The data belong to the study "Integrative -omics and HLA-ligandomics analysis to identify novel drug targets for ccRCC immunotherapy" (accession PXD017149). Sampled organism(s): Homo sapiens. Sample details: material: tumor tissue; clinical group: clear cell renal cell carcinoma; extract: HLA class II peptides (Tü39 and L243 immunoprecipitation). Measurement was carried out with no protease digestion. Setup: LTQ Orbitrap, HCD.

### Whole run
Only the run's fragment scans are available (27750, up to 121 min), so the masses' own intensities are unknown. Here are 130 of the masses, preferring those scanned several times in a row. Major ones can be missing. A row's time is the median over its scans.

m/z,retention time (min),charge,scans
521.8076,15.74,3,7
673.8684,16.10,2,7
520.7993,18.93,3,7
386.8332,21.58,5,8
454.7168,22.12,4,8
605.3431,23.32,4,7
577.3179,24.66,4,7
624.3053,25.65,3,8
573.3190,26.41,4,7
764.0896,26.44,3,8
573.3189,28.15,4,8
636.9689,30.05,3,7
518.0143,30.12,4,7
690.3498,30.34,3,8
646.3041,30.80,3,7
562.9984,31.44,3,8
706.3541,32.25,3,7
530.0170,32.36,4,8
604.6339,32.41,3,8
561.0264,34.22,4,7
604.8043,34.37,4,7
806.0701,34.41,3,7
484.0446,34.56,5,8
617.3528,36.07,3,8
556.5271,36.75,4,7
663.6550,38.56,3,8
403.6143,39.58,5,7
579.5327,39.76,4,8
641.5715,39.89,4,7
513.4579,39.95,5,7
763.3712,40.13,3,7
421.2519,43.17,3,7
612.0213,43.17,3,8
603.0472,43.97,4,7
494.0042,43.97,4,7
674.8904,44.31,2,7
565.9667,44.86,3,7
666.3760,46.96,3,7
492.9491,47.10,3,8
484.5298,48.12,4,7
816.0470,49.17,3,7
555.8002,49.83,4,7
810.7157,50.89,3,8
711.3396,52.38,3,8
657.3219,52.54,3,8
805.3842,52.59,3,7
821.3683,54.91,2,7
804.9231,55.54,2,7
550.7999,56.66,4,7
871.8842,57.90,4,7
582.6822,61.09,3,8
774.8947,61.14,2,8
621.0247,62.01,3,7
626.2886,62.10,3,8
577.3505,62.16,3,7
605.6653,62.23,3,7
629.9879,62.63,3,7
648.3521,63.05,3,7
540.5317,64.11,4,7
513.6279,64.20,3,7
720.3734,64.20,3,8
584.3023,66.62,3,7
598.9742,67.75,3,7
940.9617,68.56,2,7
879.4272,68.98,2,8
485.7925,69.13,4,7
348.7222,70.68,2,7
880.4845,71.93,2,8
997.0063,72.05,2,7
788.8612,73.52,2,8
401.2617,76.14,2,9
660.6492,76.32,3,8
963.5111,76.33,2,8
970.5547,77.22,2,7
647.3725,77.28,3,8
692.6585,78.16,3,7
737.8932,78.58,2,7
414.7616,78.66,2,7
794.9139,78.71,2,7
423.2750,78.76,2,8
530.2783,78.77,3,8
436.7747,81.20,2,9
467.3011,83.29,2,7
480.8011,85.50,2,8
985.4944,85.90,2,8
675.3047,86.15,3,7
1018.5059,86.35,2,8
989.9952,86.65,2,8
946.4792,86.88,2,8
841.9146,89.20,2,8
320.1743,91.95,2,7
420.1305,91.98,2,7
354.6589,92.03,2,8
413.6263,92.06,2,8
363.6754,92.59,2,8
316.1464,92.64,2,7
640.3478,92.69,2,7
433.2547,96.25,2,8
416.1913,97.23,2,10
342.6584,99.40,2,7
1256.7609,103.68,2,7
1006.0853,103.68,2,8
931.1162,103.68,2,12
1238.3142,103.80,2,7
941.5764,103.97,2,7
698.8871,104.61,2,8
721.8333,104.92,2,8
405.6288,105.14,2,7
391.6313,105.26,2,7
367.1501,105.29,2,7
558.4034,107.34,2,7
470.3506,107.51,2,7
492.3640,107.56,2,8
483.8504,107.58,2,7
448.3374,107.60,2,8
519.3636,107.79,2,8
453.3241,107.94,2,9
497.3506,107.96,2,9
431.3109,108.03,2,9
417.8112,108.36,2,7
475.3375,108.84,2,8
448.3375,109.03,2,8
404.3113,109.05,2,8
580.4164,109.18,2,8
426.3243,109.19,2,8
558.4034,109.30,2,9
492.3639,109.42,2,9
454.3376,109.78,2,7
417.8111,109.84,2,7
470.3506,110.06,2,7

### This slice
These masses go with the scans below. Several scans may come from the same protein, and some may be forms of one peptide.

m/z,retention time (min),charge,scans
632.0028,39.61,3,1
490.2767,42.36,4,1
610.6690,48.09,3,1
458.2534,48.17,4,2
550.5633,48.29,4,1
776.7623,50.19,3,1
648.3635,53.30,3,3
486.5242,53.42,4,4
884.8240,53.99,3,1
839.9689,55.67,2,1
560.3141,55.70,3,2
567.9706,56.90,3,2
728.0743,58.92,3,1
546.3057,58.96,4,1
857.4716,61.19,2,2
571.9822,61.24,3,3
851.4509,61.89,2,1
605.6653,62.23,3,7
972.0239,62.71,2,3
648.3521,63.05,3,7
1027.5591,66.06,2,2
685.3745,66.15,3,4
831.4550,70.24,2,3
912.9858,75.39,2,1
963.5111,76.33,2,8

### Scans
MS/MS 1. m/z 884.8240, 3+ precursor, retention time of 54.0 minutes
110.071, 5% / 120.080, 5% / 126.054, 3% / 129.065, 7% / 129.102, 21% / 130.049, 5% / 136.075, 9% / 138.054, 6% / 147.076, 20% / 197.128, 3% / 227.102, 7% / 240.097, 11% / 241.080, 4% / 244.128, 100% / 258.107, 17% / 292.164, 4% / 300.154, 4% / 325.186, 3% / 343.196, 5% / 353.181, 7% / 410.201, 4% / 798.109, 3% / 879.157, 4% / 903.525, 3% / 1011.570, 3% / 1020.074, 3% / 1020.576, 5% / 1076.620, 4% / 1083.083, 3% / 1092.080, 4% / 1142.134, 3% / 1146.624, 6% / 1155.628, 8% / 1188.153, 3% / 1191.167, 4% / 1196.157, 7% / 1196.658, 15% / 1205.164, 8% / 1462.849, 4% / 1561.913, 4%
Assignment: EQLGEYKFQNALLVRYTKKVPQ (low)
From: Albumin (ALB, P02768), if the peptide is right
Explained peaks: 120.080 immonium F; 129.065 y1-18; 130.049 y1-17; 136.075 immonium Y; 147.076 y1; 197.128 internal-VP; 227.102 y2-17; 240.097 b2-18; 241.080 b2-17; 244.128 y2; 258.107 b2; 292.164 internal-YK; 300.154 internal-LGE; 325.186 y3-18; 343.196 y3; 353.181 b3-18; 410.201 b4-18; 1146.624 b19-18(2+); 1155.628 b19(2+); 1196.157 b20-18(2+); 1196.658 b20-17(2+); 1205.164 b20(2+)

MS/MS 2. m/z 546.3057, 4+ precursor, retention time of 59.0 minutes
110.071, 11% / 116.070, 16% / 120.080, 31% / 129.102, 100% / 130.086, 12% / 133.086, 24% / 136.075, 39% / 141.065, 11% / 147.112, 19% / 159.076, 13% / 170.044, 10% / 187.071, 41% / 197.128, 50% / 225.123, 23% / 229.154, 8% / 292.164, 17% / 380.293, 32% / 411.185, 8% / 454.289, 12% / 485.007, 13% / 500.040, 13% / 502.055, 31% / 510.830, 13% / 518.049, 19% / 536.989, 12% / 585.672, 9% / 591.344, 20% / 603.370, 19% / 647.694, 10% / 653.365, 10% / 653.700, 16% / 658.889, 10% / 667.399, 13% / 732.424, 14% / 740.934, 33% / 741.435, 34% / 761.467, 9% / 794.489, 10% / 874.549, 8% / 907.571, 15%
Assignment: (-17.03)-QLGEYKFQNALLVRYTKK (high)
From: Albumin (ALB, P02768)
Explained peaks: 120.080 immonium F; 129.102 y1-18; 130.086 y1-17; 136.075 immonium Y; 147.112 y1; 159.076 internal-GE-28; 187.071 internal-GE; 197.128 a2; 225.123 b2; 292.164 internal-YK; 411.185 b4; 454.289 y7(2+); 510.830 y8(2+); 536.989 y13(3+); 591.344 y14(3+); 603.370 y10(2+); 653.365 y16(3+); 653.700 y16(3+)+i; 658.889 y11-17(2+); 667.399 y11(2+); 732.424 y12-17(2+); 740.934 y12(2+); 741.435 y12(2+)+i; 794.489 y6; 907.571 y7

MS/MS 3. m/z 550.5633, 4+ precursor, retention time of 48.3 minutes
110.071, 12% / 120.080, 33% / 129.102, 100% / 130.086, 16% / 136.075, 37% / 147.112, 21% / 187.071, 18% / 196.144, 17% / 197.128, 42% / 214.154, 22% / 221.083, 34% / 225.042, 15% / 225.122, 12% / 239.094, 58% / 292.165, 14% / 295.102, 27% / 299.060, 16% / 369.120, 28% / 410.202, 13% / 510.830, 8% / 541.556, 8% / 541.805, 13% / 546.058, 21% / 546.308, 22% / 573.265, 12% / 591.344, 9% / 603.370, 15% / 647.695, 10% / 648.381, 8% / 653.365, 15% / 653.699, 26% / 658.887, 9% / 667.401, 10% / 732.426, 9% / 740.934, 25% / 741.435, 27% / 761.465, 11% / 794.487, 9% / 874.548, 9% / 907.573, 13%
Relative to scan 2, the neutral mass is about 17.03 Da heavier. The peaks in common include scan 2's y6, y7, y8(2+), y10(2+), y11(2+), y12(2+), y14(3+) and y16(3+).
Assignment: QLGEYKFQNALLVRYTKK (high)
From: Albumin (ALB, P02768)
Explained peaks: 120.080 immonium F; 129.102 y1-18; 130.086 y1-17; 136.075 immonium Y; 147.112 y1; 187.071 internal-GE; 214.154 a2; 225.122 b2-17; 292.165 internal-YK; 410.202 b4-18; 510.830 y8(2+); 546.058 prec-18(4+); 546.308 prec-17(4+); 573.265 b5-18; 591.344 y14(3+); 603.370 y10(2+); 653.365 y16(3+); 653.699 y16(3+)+i; 658.887 y11-17(2+); 667.401 y11(2+); 732.426 y12-17(2+); 740.934 y12(2+); 741.435 y12(2+)+i; 794.487 y6; 907.573 y7

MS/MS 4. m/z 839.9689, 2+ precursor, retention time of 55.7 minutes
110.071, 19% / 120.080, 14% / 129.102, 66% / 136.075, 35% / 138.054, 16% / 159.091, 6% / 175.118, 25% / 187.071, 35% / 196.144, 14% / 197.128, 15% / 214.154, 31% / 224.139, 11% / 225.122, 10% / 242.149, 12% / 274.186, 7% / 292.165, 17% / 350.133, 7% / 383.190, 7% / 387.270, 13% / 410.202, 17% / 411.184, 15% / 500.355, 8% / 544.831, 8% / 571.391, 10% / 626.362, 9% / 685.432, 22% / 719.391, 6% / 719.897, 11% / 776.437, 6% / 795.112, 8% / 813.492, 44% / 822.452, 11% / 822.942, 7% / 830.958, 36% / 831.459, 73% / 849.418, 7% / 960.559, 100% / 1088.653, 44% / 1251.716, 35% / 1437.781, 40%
Assignment: QLGEYKFQNALLVR (high)
From: Albumin (ALB, P02768)
Explained peaks: 120.080 immonium F; 136.075 immonium Y; 175.118 y1; 187.071 internal-GE; 214.154 a2; 224.139 b2-18; 225.122 b2-17; 242.149 b2; 274.186 y2; 292.165 internal-YK; 350.133 internal-GEY; 387.270 y3; 410.202 b4-18; 411.184 b4-17; 500.355 y4; 544.831 y9(2+); 571.391 y5; 626.362 y10(2+); 685.432 y6; 719.391 y12(2+); 813.492 y7; 830.958 prec-18(2+); 831.459 prec-17(2+); 849.418 b7-17; 960.559 y8; 1088.653 y9; 1251.716 y10; 1437.781 y12

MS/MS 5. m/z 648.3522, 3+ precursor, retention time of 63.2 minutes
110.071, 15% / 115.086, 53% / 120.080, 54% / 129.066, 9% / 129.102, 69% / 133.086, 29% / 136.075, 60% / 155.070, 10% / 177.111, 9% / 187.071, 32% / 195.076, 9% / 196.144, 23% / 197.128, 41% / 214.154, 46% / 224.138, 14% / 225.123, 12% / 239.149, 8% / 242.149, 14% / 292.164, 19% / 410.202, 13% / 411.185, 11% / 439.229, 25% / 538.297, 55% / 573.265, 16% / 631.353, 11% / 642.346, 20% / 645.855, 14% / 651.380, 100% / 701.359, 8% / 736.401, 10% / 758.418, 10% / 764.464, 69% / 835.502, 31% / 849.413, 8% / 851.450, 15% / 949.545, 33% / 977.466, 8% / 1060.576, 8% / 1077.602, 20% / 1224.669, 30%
Compared with scan 4, this peptide measures about 264.11 Da heavier. Shared peaks include scan 4's b2. Shifted by that mass: scan 4's y1 to 439.229 (y3 here), y2 to 538.297 (y4 here), y3 to 651.380 (y5 here), y4 to 764.464 (y6 here), y5 to 835.502 (y7 here).
Assignment: QLGEYKFQNALLVRYT (high)
From: Albumin (ALB, P02768)
Explained peaks: 120.080 immonium F; 136.075 immonium Y; 187.071 internal-GE; 214.154 a2; 224.138 b2-18; 225.123 b2-17; 242.149 b2; 292.164 internal-YK; 410.202 b4-18; 411.185 b4-17; 439.229 y3; 538.297 y4; 573.265 b5-18; 642.346 prec-18(3+); 651.380 y5; 701.359 b6-18; 758.418 y12(2+); 764.464 y6; 835.502 y7; 849.413 b7-17; 851.450 y14(2+); 949.545 y8; 977.466 b8-17; 1060.576 y9-17; 1077.602 y9; 1224.669 y10

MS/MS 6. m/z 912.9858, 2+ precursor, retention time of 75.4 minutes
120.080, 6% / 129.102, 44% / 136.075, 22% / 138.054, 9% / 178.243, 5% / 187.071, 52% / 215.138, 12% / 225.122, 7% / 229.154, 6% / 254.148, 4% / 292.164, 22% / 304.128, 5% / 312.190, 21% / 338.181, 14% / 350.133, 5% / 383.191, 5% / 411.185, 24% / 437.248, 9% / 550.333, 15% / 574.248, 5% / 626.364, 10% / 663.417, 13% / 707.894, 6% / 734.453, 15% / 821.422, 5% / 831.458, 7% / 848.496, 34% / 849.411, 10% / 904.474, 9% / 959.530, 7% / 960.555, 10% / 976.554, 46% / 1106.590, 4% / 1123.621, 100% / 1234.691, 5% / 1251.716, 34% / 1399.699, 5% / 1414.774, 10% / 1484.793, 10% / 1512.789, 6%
Against scan 2, the neutral mass is about 357.24 Da lighter. Recurring here: that scan's b2 and b4. Moved by the same mass: that scan's y6 to 437.248 (y3 here), y7 to 550.333 (y4 here).
Assignment: (-17.03)-QLGEYKFQNALLVRY (high)
From: Albumin (ALB, P02768)
Explained peaks: 120.080 immonium F; 136.075 immonium Y; 187.071 internal-GE; 225.122 b2; 254.148 a3; 292.164 internal-YK; 338.181 y2; 350.133 internal-GEY; 383.191 a4; 411.185 b4; 437.248 y3; 550.333 y4; 574.248 b5; 626.364 y10(2+); 663.417 y5; 707.894 y11(2+); 734.453 y6; 821.422 a7; 848.496 y7; 849.411 b7; 904.474 prec-17(2+); 959.530 y8-17; 976.554 y8; 1106.590 y9-17; 1123.621 y9; 1234.691 y10-17; 1251.716 y10; 1414.774 y11

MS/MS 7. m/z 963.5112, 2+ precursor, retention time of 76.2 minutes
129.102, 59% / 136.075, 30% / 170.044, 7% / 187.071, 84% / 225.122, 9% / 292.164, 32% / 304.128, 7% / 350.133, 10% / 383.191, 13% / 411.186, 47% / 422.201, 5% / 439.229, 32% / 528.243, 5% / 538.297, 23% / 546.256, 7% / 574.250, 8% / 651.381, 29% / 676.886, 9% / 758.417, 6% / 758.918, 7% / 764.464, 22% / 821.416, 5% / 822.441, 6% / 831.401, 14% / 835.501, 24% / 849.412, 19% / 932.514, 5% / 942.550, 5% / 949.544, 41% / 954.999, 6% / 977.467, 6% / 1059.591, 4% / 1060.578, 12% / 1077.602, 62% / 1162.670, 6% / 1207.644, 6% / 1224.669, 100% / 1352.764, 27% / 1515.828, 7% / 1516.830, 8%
Against scan 5, this peptide measures about 17.03 Da lighter. The peaks in common include that scan's y4, y5, y6, y7, y8, y9, y10 and y12(2+). Moved by the same mass: that scan's b2 to 225.122.
Assignment: (-17.03)-QLGEYKFQNALLVRYT (high)
From: Albumin (ALB, P02768)
Explained peaks: 136.075 immonium Y; 187.071 internal-GE; 225.122 b2; 292.164 internal-YK; 350.133 internal-GEY; 383.191 a4; 411.186 b4; 422.201 y3-17; 439.229 y3; 538.297 y4; 546.256 b9(2+); 574.250 b5; 651.381 y5; 676.886 y11(2+); 758.417 y12(2+); 758.918 y12(2+)+i; 764.464 y6; 821.416 a7; 822.441 b14(2+); 831.401 b7-18; 835.501 y7; 849.412 b7; 932.514 y8-17; 949.544 y8; 954.999 prec-17(2+); 977.467 b8; 1059.591 y9-18; 1060.578 y9-17; 1077.602 y9; 1207.644 y10-17; 1224.669 y10; 1352.764 y11; 1515.828 y12; 1516.830 y12+i

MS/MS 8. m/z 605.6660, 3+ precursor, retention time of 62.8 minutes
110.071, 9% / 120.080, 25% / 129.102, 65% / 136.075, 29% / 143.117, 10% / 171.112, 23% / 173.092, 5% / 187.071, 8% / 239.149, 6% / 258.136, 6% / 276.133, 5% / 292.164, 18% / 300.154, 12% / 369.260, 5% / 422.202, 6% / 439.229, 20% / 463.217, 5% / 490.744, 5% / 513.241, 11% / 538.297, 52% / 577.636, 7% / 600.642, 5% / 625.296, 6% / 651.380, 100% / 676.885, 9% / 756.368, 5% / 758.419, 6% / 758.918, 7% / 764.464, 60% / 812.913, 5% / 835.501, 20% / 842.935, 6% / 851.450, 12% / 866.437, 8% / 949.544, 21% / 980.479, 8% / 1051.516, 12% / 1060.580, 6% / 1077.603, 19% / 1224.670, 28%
Against scan 5, this peptide measures about 128.06 Da lighter. Shared peaks include scan 5's y5, y6, y7, y8, y9, y10, y12(2+) and y14(2+).
Assignment: LGEYKFQNALLVRYT (high)
From: Albumin (ALB, P02768)
Explained peaks: 120.080 immonium F; 136.075 immonium Y; 143.117 a2; 171.112 b2; 187.071 internal-GE; 276.133 internal-FQ; 292.164 internal-YK; 300.154 b3; 369.260 internal-LVR; 422.202 y3-17; 439.229 y3; 463.217 b4; 490.744 b8(2+); 538.297 y4; 651.380 y5; 676.885 y11(2+); 758.419 y12(2+); 758.918 y12(2+)+i; 764.464 y6; 835.501 y7; 842.935 y14-17(2+); 851.450 y14(2+); 866.437 b7; 949.544 y8; 980.479 b8; 1051.516 b9; 1060.580 y9-17; 1077.603 y9; 1224.670 y10

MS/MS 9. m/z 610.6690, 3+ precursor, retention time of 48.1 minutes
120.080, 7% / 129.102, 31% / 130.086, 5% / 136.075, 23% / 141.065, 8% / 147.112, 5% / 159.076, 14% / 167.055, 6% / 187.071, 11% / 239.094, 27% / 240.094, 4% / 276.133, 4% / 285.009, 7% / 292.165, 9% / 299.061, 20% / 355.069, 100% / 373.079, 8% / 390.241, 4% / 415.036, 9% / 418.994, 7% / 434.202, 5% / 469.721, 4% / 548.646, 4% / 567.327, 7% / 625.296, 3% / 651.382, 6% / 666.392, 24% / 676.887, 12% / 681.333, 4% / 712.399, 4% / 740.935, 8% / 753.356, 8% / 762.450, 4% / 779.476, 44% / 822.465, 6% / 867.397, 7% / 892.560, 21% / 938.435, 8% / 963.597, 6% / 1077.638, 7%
Assignment: GEYKFQNALLVRYTK (high)
From: Albumin (ALB, P02768)
Explained peaks: 120.080 immonium F; 129.102 y1-18; 130.086 y1-17; 136.075 immonium Y; 147.112 y1; 159.076 a2; 187.071 b2; 276.133 internal-FQ; 292.165 internal-YK; 390.241 y6(2+); 434.202 b7(2+); 469.721 b8(2+); 548.646 y13(3+); 567.327 y4; 625.296 b5; 666.392 y5; 676.887 y11(2+); 740.935 y12(2+); 753.356 b6; 762.450 y6-17; 779.476 y6; 822.465 y13(2+); 867.397 b7; 892.560 y7; 938.435 b8; 963.597 y8; 1077.638 y9

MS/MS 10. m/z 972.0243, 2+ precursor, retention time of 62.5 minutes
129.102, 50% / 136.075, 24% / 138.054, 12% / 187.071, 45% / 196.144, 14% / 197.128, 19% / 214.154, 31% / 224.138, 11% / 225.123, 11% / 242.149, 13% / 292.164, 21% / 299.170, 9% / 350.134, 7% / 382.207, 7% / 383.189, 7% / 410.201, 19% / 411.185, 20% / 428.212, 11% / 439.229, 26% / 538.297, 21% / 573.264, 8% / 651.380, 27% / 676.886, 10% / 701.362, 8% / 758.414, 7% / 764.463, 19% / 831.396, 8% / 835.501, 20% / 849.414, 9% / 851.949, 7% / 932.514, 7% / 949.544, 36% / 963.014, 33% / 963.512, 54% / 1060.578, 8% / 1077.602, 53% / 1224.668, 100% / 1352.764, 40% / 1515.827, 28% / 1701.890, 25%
The same neutral mass as scan 5, at another charge. Shared peaks include that scan's y4, y5, y6, y7, y8, y9, y10 and y12(2+).
Assignment: QLGEYKFQNALLVRYT (high)
From: Albumin (ALB, P02768)
Explained peaks: 136.075 immonium Y; 187.071 internal-GE; 214.154 a2; 224.138 b2-18; 225.123 b2-17; 242.149 b2; 292.164 internal-YK; 299.170 b3; 350.134 internal-GEY; 410.201 b4-18; 411.185 b4-17; 428.212 b4; 439.229 y3; 538.297 y4; 573.264 b5-18; 651.380 y5; 676.886 y11(2+); 701.362 b6-18; 758.414 y12(2+); 764.463 y6; 835.501 y7; 849.414 b7-17; 932.514 y8-17; 949.544 y8; 963.014 prec-18(2+); 963.512 prec-17(2+); 1060.578 y9-17; 1077.602 y9; 1224.668 y10; 1352.764 y11; 1515.827 y12; 1701.890 y14

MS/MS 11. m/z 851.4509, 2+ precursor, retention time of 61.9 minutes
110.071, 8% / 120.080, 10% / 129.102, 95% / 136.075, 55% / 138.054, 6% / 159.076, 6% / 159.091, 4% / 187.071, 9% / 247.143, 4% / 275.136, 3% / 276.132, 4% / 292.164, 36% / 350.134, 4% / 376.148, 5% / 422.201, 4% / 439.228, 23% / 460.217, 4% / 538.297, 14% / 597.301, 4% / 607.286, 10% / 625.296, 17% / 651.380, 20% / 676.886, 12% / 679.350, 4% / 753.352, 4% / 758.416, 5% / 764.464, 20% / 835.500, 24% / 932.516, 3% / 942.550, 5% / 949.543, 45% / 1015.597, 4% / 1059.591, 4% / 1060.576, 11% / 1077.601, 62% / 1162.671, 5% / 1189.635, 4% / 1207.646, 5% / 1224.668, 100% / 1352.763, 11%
Against scan 8, the neutral mass is about 113.09 Da lighter. Shared peaks include scan 8's y5, y6, y7, y8, y9, y10, y11(2+) and y12(2+). Shifted by that mass: scan 8's b3 to 187.071 (b2 here), b4 to 350.134 (b3 here), b7 to 753.352 (b6 here).
Assignment: GEYKFQNALLVRYT (high)
From: Albumin (ALB, P02768)
Explained peaks: 120.080 immonium F; 136.075 immonium Y; 159.076 a2; 187.071 b2; 276.132 internal-FQ; 292.164 internal-YK; 350.134 b3; 422.201 y3-17; 439.228 y3; 460.217 b4-18; 538.297 y4; 597.301 a5; 607.286 b5-18; 625.296 b5; 651.380 y5; 676.886 y11(2+); 753.352 b6; 758.416 y12(2+); 764.464 y6; 835.500 y7; 932.516 y8-17; 949.543 y8; 1059.591 y9-18; 1060.576 y9-17; 1077.601 y9; 1207.646 y10-17; 1224.668 y10; 1352.763 y11

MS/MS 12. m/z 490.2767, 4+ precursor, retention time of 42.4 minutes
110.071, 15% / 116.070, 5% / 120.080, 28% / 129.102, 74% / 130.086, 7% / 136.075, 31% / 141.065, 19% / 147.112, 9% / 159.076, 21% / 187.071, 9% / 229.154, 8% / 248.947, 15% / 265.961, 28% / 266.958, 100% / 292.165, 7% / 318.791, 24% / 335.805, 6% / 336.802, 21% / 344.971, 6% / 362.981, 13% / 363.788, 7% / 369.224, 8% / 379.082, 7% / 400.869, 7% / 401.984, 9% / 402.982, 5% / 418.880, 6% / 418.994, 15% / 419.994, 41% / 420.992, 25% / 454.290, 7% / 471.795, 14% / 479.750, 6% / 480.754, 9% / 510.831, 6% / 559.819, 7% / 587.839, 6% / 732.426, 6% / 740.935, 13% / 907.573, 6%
Against scan 9, the neutral mass is about 128.09 Da heavier. The peaks in common include that scan's b2 and y1. Shifted by that mass, divided by the ion's charge: scan 9's y6 to 907.573 (y7 here), y6(2+) to 454.290 (y7(2+) here), y11(2+) to 740.935 (y12(2+) here).
Assignment: GEYKFQNALLVRYTKK (fairly high)
From: Albumin (ALB, P02768)
Explained peaks: 120.080 immonium F; 129.102 y1-18; 130.086 y1-17; 136.075 immonium Y; 147.112 y1; 159.076 a2; 187.071 b2; 454.290 y7(2+); 510.831 y8(2+); 732.426 y12-17(2+); 740.935 y12(2+); 907.573 y7

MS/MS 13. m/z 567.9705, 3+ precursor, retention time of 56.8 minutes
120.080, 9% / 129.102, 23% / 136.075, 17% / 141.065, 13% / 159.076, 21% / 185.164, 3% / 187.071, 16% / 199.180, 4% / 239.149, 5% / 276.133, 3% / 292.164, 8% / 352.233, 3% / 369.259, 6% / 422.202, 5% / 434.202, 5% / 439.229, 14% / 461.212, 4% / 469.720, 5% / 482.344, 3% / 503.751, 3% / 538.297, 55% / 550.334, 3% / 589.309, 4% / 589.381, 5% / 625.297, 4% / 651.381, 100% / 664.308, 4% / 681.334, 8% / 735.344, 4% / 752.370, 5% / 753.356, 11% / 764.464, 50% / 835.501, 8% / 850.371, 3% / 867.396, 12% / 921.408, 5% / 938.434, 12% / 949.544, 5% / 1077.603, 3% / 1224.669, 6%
The same neutral mass as scan 11, at another charge, but 5 min earlier. Recurring here: that scan's y3, y4, y5, y6, y7, y8, y9 and y10.
Assignment: GEYKFQNALLVRYT (high)
From: Albumin (ALB, P02768)
Explained peaks: 120.080 immonium F; 136.075 immonium Y; 159.076 a2; 187.071 b2; 276.133 internal-FQ; 292.164 internal-YK; 369.259 internal-LVR; 422.202 y3-17; 434.202 b7(2+); 439.229 y3; 461.212 internal-FQNA; 469.720 b8(2+); 482.344 internal-LLVR; 538.297 y4; 625.297 b5; 651.381 y5; 735.344 b6-18; 753.356 b6; 764.464 y6; 835.501 y7; 850.371 b7-17; 867.396 b7; 921.408 b8-17; 938.434 b8; 949.544 y8; 1077.603 y9; 1224.669 y10

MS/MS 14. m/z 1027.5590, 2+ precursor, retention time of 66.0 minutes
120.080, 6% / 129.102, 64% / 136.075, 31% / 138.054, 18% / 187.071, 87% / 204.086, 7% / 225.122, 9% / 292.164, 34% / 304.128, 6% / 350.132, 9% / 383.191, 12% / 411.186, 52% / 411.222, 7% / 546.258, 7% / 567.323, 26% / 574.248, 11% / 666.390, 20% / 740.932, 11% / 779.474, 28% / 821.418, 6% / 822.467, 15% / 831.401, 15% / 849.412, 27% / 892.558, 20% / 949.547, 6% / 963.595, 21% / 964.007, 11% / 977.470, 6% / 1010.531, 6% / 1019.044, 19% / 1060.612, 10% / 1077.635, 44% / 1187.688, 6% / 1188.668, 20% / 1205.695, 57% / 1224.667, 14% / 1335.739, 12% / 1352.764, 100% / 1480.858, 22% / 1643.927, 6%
Against scan 2, this peptide measures about 128.09 Da lighter. The peaks in common include that scan's b2 and b4. Shifted by that mass: that scan's y6 to 666.390 (y5 here), y7 to 779.474 (y6 here).
Assignment: (-17.03)-QLGEYKFQNALLVRYTK (high)
From: Albumin (ALB, P02768)
Explained peaks: 120.080 immonium F; 129.102 y1-18; 136.075 immonium Y; 187.071 internal-GE; 225.122 b2; 292.164 internal-YK; 350.132 internal-GEY; 383.191 a4; 411.186 b4; 411.222 y3; 546.258 b9(2+); 567.323 y4; 574.248 b5; 666.390 y5; 740.932 y12(2+); 779.474 y6; 821.418 a7; 822.467 y13(2+); 831.401 b7-18; 849.412 b7; 892.558 y7; 963.595 y8; 977.470 b8; 1019.044 prec-17(2+); 1060.612 y9-17; 1077.635 y9; 1187.688 y10-18; 1188.668 y10-17; 1205.695 y10; 1335.739 y11-17; 1352.764 y11; 1480.858 y12; 1643.927 y13

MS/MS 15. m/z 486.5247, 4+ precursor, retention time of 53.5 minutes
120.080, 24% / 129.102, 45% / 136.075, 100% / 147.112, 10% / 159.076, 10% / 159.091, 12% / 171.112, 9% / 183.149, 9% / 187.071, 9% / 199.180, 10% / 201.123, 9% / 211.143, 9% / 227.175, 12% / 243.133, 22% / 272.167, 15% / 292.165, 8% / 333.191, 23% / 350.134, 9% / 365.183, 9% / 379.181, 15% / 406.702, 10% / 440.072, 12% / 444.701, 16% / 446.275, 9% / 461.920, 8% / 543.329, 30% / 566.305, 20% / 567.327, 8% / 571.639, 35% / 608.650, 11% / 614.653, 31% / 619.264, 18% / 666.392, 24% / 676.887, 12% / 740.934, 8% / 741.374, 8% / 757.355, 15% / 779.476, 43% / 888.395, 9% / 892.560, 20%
Relative to scan 9, the neutral mass is about 113.08 Da heavier. The peaks in common include that scan's y1, y4, y5, y6, y7, y11(2+) and y12(2+).
Assignment: LGEYKFQNALLVRYTK (high)
From: Albumin (ALB, P02768)
Explained peaks: 120.080 immonium F; 129.102 y1-18; 136.075 immonium Y; 147.112 y1; 171.112 b2; 350.134 internal-GEY; 567.327 y4; 666.392 y5; 676.887 y11(2+); 740.934 y12(2+); 779.476 y6; 892.560 y7

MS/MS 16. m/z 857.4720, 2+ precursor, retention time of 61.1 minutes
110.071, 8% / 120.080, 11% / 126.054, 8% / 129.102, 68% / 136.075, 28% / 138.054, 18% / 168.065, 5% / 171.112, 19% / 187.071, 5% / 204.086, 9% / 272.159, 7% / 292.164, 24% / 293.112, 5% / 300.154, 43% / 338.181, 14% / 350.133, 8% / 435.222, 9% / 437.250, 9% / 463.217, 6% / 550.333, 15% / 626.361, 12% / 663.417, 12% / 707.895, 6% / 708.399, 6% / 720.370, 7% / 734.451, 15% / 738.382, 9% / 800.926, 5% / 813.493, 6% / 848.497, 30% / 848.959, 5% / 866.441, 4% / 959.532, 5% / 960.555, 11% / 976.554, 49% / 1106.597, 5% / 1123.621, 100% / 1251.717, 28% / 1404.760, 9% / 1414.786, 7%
Compared with scan 8, the neutral mass is about 101.05 Da lighter. Recurring here: scan 8's b2, b3, b4 and b7. Moved by the same mass: scan 8's y3 to 338.181 (y2 here), y4 to 437.250 (y3 here), y5 to 550.333 (y4 here), y6 to 663.417 (y5 here), y7 to 734.451 (y6 here).
Assignment: LGEYKFQNALLVRY (high)
From: Albumin (ALB, P02768)
Explained peaks: 120.080 immonium F; 136.075 immonium Y; 171.112 b2; 187.071 internal-GE; 272.159 a3; 292.164 internal-YK; 293.112 internal-EY; 300.154 b3; 338.181 y2; 350.133 internal-GEY; 435.222 a4; 437.250 y3; 463.217 b4; 550.333 y4; 626.361 y10(2+); 663.417 y5; 707.895 y11(2+); 708.399 y11(2+)+i; 720.370 b6-18; 734.451 y6; 738.382 b6; 800.926 y13(2+); 848.497 y7; 848.959 prec-17(2+); 866.441 b7; 959.532 y8-17; 976.554 y8; 1106.597 y9-17; 1123.621 y9; 1251.717 y10; 1414.786 y11

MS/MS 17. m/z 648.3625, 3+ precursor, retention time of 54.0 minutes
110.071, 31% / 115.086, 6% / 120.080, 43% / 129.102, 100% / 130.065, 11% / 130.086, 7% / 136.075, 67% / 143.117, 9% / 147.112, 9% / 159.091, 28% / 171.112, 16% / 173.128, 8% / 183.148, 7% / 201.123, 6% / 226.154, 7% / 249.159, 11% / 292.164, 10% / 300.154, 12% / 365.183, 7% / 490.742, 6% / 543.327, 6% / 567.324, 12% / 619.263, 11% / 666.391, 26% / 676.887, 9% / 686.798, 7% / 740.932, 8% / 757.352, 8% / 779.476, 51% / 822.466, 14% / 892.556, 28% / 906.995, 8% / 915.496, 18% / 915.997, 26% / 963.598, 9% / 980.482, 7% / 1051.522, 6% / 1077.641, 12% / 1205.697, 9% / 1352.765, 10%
The same neutral mass as scan 15, at another charge and at about the same time. Shared peaks include scan 15's b2, y1, y4, y5, y6, y7, y11(2+) and y12(2+).
Assignment: LGEYKFQNALLVRYTK (high)
From: Albumin (ALB, P02768)
Explained peaks: 120.080 immonium F; 129.102 y1-18; 130.086 y1-17; 136.075 immonium Y; 143.117 a2; 147.112 y1; 171.112 b2; 292.164 internal-YK; 300.154 b3; 490.742 b8(2+); 567.324 y4; 666.391 y5; 676.887 y11(2+); 740.932 y12(2+); 779.476 y6; 822.466 y13(2+); 892.556 y7; 915.496 y15(2+); 915.997 y15(2+)+i; 963.598 y8; 980.482 b8; 1051.522 b9; 1077.641 y9; 1205.697 y10; 1352.765 y11

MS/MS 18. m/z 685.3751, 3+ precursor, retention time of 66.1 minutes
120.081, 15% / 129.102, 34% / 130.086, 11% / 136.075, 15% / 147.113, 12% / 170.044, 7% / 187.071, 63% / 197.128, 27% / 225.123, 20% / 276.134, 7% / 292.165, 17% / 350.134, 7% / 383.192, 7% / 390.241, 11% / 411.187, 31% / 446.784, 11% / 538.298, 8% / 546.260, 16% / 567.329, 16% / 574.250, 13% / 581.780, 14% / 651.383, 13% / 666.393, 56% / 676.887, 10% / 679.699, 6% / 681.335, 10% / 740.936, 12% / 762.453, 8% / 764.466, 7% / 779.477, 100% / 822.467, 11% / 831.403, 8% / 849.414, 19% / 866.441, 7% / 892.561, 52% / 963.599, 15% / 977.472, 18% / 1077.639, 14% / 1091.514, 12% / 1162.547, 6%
The same neutral mass as scan 14, at another charge and at about the same time. The peaks in common include that scan's y4, y5, y6, y7, y8, y9, y12(2+) and y13(2+).
Assignment: (-17.03)-QLGEYKFQNALLVRYTK (high)
From: Albumin (ALB, P02768)
Explained peaks: 120.081 immonium F; 129.102 y1-18; 130.086 y1-17; 136.075 immonium Y; 147.113 y1; 187.071 internal-GE; 197.128 a2; 225.123 b2; 276.134 internal-FQ; 292.165 internal-YK; 350.134 internal-GEY; 383.192 a4; 390.241 y6(2+); 411.187 b4; 446.784 y7(2+); 546.260 b9(2+); 567.329 y4; 574.250 b5; 581.780 b10(2+); 666.393 y5; 676.887 y11(2+); 679.699 prec-17(3+); 740.936 y12(2+); 762.453 y6-17; 779.477 y6; 822.467 y13(2+); 831.403 b7-18; 849.414 b7; 892.561 y7; 963.599 y8; 977.472 b8; 1077.639 y9; 1091.514 b9; 1162.547 b10

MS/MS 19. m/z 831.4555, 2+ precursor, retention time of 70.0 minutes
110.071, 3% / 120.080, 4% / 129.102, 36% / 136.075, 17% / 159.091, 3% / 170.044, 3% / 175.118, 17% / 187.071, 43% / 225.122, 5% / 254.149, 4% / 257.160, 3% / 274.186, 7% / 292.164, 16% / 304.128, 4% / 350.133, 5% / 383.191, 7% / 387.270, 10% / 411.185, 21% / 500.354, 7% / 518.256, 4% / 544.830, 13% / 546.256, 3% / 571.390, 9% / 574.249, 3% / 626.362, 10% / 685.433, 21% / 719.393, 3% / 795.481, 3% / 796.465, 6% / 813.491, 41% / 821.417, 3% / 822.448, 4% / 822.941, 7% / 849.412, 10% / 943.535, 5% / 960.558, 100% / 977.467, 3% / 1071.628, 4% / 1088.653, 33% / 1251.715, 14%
Against scan 4, the neutral mass is about 17.03 Da lighter. Shared peaks include scan 4's y6, y7, y8, y9, y9(2+), y10, y10(2+) and y12(2+). Shifted by that mass: that scan's b2 to 225.122.
Assignment: (-17.03)-QLGEYKFQNALLVR (high)
From: Albumin (ALB, P02768)
Explained peaks: 120.080 immonium F; 136.075 immonium Y; 175.118 y1; 187.071 internal-GE; 225.122 b2; 254.149 a3; 257.160 y2-17; 274.186 y2; 292.164 internal-YK; 350.133 internal-GEY; 383.191 a4; 387.270 y3; 411.185 b4; 500.354 y4; 544.830 y9(2+); 546.256 b9(2+); 571.390 y5; 574.249 b5; 626.362 y10(2+); 685.433 y6; 719.393 y12(2+); 796.465 y7-17; 813.491 y7; 821.417 a7; 822.448 prec-18(2+); 822.941 prec-17(2+); 849.412 b7; 943.535 y8-17; 960.558 y8; 977.467 b8; 1071.628 y9-17; 1088.653 y9; 1251.715 y10

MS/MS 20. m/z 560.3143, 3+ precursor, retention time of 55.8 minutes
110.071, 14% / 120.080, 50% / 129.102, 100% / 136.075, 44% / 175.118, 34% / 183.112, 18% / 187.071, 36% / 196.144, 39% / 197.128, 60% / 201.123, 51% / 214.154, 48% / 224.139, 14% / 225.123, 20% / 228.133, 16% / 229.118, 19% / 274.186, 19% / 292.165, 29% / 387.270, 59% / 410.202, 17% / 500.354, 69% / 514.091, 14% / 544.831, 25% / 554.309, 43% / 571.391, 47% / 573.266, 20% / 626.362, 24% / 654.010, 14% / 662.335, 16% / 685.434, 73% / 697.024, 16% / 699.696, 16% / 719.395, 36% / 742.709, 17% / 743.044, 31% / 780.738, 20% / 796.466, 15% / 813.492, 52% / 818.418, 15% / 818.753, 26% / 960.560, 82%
Same neutral mass as scan 4, at another charge and at about the same time. The peaks in common include that scan's y4, y5, y6, y7, y8, y9(2+), y10(2+) and y12(2+).
Assignment: QLGEYKFQNALLVR (high)
From: Albumin (ALB, P02768)
Explained peaks: 120.080 immonium F; 136.075 immonium Y; 175.118 y1; 187.071 internal-GE; 214.154 a2; 224.139 b2-18; 225.123 b2-17; 274.186 y2; 292.165 internal-YK; 387.270 y3; 410.202 b4-18; 500.354 y4; 544.831 y9(2+); 554.309 prec-18(3+); 571.391 y5; 573.266 b5-18; 626.362 y10(2+); 685.434 y6; 719.395 y12(2+); 796.466 y7-17; 813.492 y7; 960.560 y8

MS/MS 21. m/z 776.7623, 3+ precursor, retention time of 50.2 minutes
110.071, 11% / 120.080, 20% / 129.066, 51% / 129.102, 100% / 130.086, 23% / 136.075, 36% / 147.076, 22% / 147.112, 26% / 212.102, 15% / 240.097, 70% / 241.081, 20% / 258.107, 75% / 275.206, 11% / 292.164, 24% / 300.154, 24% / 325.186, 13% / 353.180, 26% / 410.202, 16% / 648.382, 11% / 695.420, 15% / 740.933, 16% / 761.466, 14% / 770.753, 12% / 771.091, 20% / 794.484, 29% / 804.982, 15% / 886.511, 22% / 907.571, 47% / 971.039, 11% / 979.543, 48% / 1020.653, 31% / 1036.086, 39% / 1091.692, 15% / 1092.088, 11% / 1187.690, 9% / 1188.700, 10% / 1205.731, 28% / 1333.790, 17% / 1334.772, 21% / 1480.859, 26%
Against scan 3, this peptide measures about 129.04 Da heavier. Recurring here: scan 3's y1, y6, y7 and y12(2+).
Assignment: EQLGEYKFQNALLVRYTKK (high)
From: Albumin (ALB, P02768)
Explained peaks: 120.080 immonium F; 129.102 y1-18; 130.086 y1-17; 136.075 immonium Y; 147.112 y1; 240.097 b2-18; 241.081 b2-17; 258.107 b2; 275.206 y2; 292.164 internal-YK; 300.154 internal-LGE; 353.180 b3-18; 410.202 b4-18; 695.420 y5; 740.933 y12(2+); 770.753 prec-18(3+); 771.091 prec-17(3+); 794.484 y6; 804.982 y13(2+); 886.511 y14(2+); 907.571 y7; 971.039 y16-17(2+); 979.543 y16(2+); 1020.653 y8; 1036.086 y17(2+); 1091.692 y9; 1188.700 y10-17; 1205.731 y10; 1333.790 y11; 1480.859 y12

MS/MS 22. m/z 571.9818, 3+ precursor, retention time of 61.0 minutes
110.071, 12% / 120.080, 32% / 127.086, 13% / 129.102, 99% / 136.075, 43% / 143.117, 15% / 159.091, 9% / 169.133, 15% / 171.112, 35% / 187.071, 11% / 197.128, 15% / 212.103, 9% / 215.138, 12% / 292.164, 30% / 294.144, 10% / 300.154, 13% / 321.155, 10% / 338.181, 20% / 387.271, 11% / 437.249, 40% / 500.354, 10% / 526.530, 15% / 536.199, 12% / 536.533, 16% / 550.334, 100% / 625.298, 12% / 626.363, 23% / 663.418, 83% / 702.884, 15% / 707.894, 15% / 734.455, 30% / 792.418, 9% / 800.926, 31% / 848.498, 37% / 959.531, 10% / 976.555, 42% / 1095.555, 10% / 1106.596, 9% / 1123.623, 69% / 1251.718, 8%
The same neutral mass as scan 16, at another charge and at about the same time. Recurring here: that scan's y6, y7, y8, y9, y10, y10(2+), y11(2+) and y13(2+).
Assignment: LGEYKFQNALLVRY (high)
From: Albumin (ALB, P02768)
Explained peaks: 120.080 immonium F; 136.075 immonium Y; 143.117 a2; 171.112 b2; 187.071 internal-GE; 292.164 internal-YK; 300.154 b3; 321.155 y2-17; 338.181 y2; 437.249 y3; 550.334 y4; 626.363 y10(2+); 663.418 y5; 707.894 y11(2+); 734.455 y6; 792.418 y13-17(2+); 800.926 y13(2+); 848.498 y7; 959.531 y8-17; 976.555 y8; 1106.596 y9-17; 1123.623 y9; 1251.718 y10

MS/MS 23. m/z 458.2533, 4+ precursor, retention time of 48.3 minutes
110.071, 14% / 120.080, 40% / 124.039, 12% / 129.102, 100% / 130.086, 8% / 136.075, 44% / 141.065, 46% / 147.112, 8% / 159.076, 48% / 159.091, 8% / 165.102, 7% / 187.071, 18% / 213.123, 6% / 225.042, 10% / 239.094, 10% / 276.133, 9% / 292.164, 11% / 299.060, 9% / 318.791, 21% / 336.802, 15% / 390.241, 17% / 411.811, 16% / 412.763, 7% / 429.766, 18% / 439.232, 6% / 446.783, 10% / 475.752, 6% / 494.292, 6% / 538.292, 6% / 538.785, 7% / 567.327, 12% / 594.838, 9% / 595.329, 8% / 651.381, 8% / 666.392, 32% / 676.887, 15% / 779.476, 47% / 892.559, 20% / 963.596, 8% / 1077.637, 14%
Same neutral mass as scan 9, at another charge and at about the same time. Recurring here: that scan's y4, y5, y6, y6(2+), y7, y8, y9 and y11(2+).
Assignment: GEYKFQNALLVRYTK (high)
From: Albumin (ALB, P02768)
Explained peaks: 120.080 immonium F; 129.102 y1-18; 130.086 y1-17; 136.075 immonium Y; 147.112 y1; 159.076 a2; 187.071 b2; 276.133 internal-FQ; 292.164 internal-YK; 390.241 y6(2+); 439.232 internal-YKF; 446.783 y7(2+); 494.292 y12(3+); 567.327 y4; 594.838 y10-17(2+); 666.392 y5; 676.887 y11(2+); 779.476 y6; 892.559 y7; 963.596 y8; 1077.637 y9

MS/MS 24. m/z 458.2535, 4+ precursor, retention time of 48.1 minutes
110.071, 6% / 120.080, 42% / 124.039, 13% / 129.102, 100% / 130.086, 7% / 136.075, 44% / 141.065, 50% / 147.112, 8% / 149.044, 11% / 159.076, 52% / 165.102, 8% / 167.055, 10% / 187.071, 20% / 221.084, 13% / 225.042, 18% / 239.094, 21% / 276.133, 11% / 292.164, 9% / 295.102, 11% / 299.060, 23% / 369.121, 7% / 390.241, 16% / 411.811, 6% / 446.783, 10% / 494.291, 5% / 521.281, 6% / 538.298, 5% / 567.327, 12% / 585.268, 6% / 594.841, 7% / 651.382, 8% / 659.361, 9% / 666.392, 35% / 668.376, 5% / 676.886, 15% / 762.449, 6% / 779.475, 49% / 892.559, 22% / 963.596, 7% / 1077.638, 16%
Same neutral mass as scan 9, in a different charge state and at about the same time. Recurring here: that scan's y4, y5, y6, y6(2+), y7, y8, y9 and y11(2+).
Assignment: GEYKFQNALLVRYTK (high)
From: Albumin (ALB, P02768)
Explained peaks: 120.080 immonium F; 129.102 y1-18; 130.086 y1-17; 136.075 immonium Y; 147.112 y1; 159.076 a2; 187.071 b2; 276.133 internal-FQ; 292.164 internal-YK; 390.241 y6(2+); 446.783 y7(2+); 494.291 y12(3+); 567.327 y4; 594.841 y10-17(2+); 666.392 y5; 668.376 y11-17(2+); 676.886 y11(2+); 762.449 y6-17; 779.475 y6; 892.559 y7; 963.596 y8; 1077.638 y9

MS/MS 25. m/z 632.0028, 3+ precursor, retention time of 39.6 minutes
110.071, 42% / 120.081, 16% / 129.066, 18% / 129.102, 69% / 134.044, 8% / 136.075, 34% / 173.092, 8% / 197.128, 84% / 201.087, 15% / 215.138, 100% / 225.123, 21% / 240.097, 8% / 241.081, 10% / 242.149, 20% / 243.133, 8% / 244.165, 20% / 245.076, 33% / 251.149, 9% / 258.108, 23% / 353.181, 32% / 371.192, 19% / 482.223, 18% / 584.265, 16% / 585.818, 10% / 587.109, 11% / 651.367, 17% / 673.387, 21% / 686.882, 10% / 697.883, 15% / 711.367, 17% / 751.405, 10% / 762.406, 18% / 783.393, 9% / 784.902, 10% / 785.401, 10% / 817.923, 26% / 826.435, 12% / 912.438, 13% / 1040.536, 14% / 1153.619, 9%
Assignment: EIQEIQLKEAKHIAED (high)
From: Tropomyosin alpha-1 chain (TPM1, P09493)
Explained peaks: 110.071 immonium H; 134.044 y1; 173.092 internal-EA-28; 201.087 internal-EA; 215.138 a2; 225.123 b2-18; 240.097 internal-QE-18; 242.149 internal-IQ; 243.133 b2; 245.076 y2-18; 251.149 internal-HI; 258.108 internal-QE; 353.181 b3-18; 371.192 b3; 482.223 b4-18; 584.265 y5; 697.883 y12(2+); 762.406 y13(2+); 783.393 y7; 817.923 y14-17(2+); 826.435 y14(2+); 912.438 y8; 1040.536 y9; 1153.619 y10

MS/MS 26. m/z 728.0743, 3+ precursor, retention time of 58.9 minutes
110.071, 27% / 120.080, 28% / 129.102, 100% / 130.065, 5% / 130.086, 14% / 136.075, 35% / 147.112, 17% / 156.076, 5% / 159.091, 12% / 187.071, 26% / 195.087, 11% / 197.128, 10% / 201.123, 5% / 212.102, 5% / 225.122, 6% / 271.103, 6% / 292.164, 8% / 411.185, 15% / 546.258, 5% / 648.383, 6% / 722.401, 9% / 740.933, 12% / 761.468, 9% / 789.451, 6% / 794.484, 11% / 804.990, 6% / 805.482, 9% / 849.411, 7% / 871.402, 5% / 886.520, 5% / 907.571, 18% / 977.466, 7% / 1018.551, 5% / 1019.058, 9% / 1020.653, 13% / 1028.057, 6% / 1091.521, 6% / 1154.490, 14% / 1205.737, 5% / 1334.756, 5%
Same neutral mass as scan 2, in a different charge state and at about the same time. Shared peaks include that scan's b2, b4, y1, y6, y7 and y12(2+).
Assignment: (-17.03)-QLGEYKFQNALLVRYTKK (high)
From: Albumin (ALB, P02768)
Explained peaks: 120.080 immonium F; 129.102 y1-18; 130.086 y1-17; 136.075 immonium Y; 147.112 y1; 187.071 internal-GE; 197.128 a2; 225.122 b2; 292.164 internal-YK; 411.185 b4; 546.258 b9(2+); 722.401 prec-17(3+); 740.933 y12(2+); 794.484 y6; 804.990 y13(2+); 849.411 b7; 886.520 y14(2+); 907.571 y7; 977.466 b8; 1018.551 b17(2+); 1019.058 b17(2+)+i; 1020.653 y8; 1091.521 b9; 1205.737 y10

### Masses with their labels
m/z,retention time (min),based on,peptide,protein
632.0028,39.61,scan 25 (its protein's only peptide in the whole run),EIQEIQLKEAKHIAED,TPM1 (rests on one peptide)
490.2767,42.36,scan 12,GEYKFQNALLVRYTKK,ALB
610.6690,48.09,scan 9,GEYKFQNALLVRYTK,ALB
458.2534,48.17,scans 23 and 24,GEYKFQNALLVRYTK,ALB
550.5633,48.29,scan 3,QLGEYKFQNALLVRYTKK,ALB
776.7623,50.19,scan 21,EQLGEYKFQNALLVRYTKK,ALB
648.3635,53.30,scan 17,LGEYKFQNALLVRYTK,ALB
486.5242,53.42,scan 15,LGEYKFQNALLVRYTK,ALB
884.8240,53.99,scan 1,EQLGEYKFQNALLVRYTKKVPQ (uncertain),"ALB, if the peptide is right"
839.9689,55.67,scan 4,QLGEYKFQNALLVR,ALB
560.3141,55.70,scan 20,QLGEYKFQNALLVR,ALB
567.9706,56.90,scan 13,GEYKFQNALLVRYT,ALB
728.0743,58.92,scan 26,(-17.03)-QLGEYKFQNALLVRYTKK,ALB
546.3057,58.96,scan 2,(-17.03)-QLGEYKFQNALLVRYTKK,ALB
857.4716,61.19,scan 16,LGEYKFQNALLVRY,ALB
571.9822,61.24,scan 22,LGEYKFQNALLVRY,ALB
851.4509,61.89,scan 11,GEYKFQNALLVRYT,ALB
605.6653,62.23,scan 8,LGEYKFQNALLVRYT,ALB
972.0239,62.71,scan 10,QLGEYKFQNALLVRYT,ALB
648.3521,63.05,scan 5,QLGEYKFQNALLVRYT,ALB
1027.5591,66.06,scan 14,(-17.03)-QLGEYKFQNALLVRYTK,ALB
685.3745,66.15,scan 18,(-17.03)-QLGEYKFQNALLVRYTK,ALB
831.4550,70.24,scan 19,(-17.03)-QLGEYKFQNALLVR,ALB
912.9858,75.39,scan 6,(-17.03)-QLGEYKFQNALLVRY,ALB
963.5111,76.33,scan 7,(-17.03)-QLGEYKFQNALLVRYT,ALB

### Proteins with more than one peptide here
- Scans 2, 3, 4, 5, 6, 7, 8, 9, 10, 11, 12, 13, 14, 15, 16, 17, 18, 19, 20, 21, 22, 23, 24 and 26: 12 peptides of Albumin (ALB, P02768). These scans cover residues 420-438 of its 609 residues. Scan 1 may belong here too.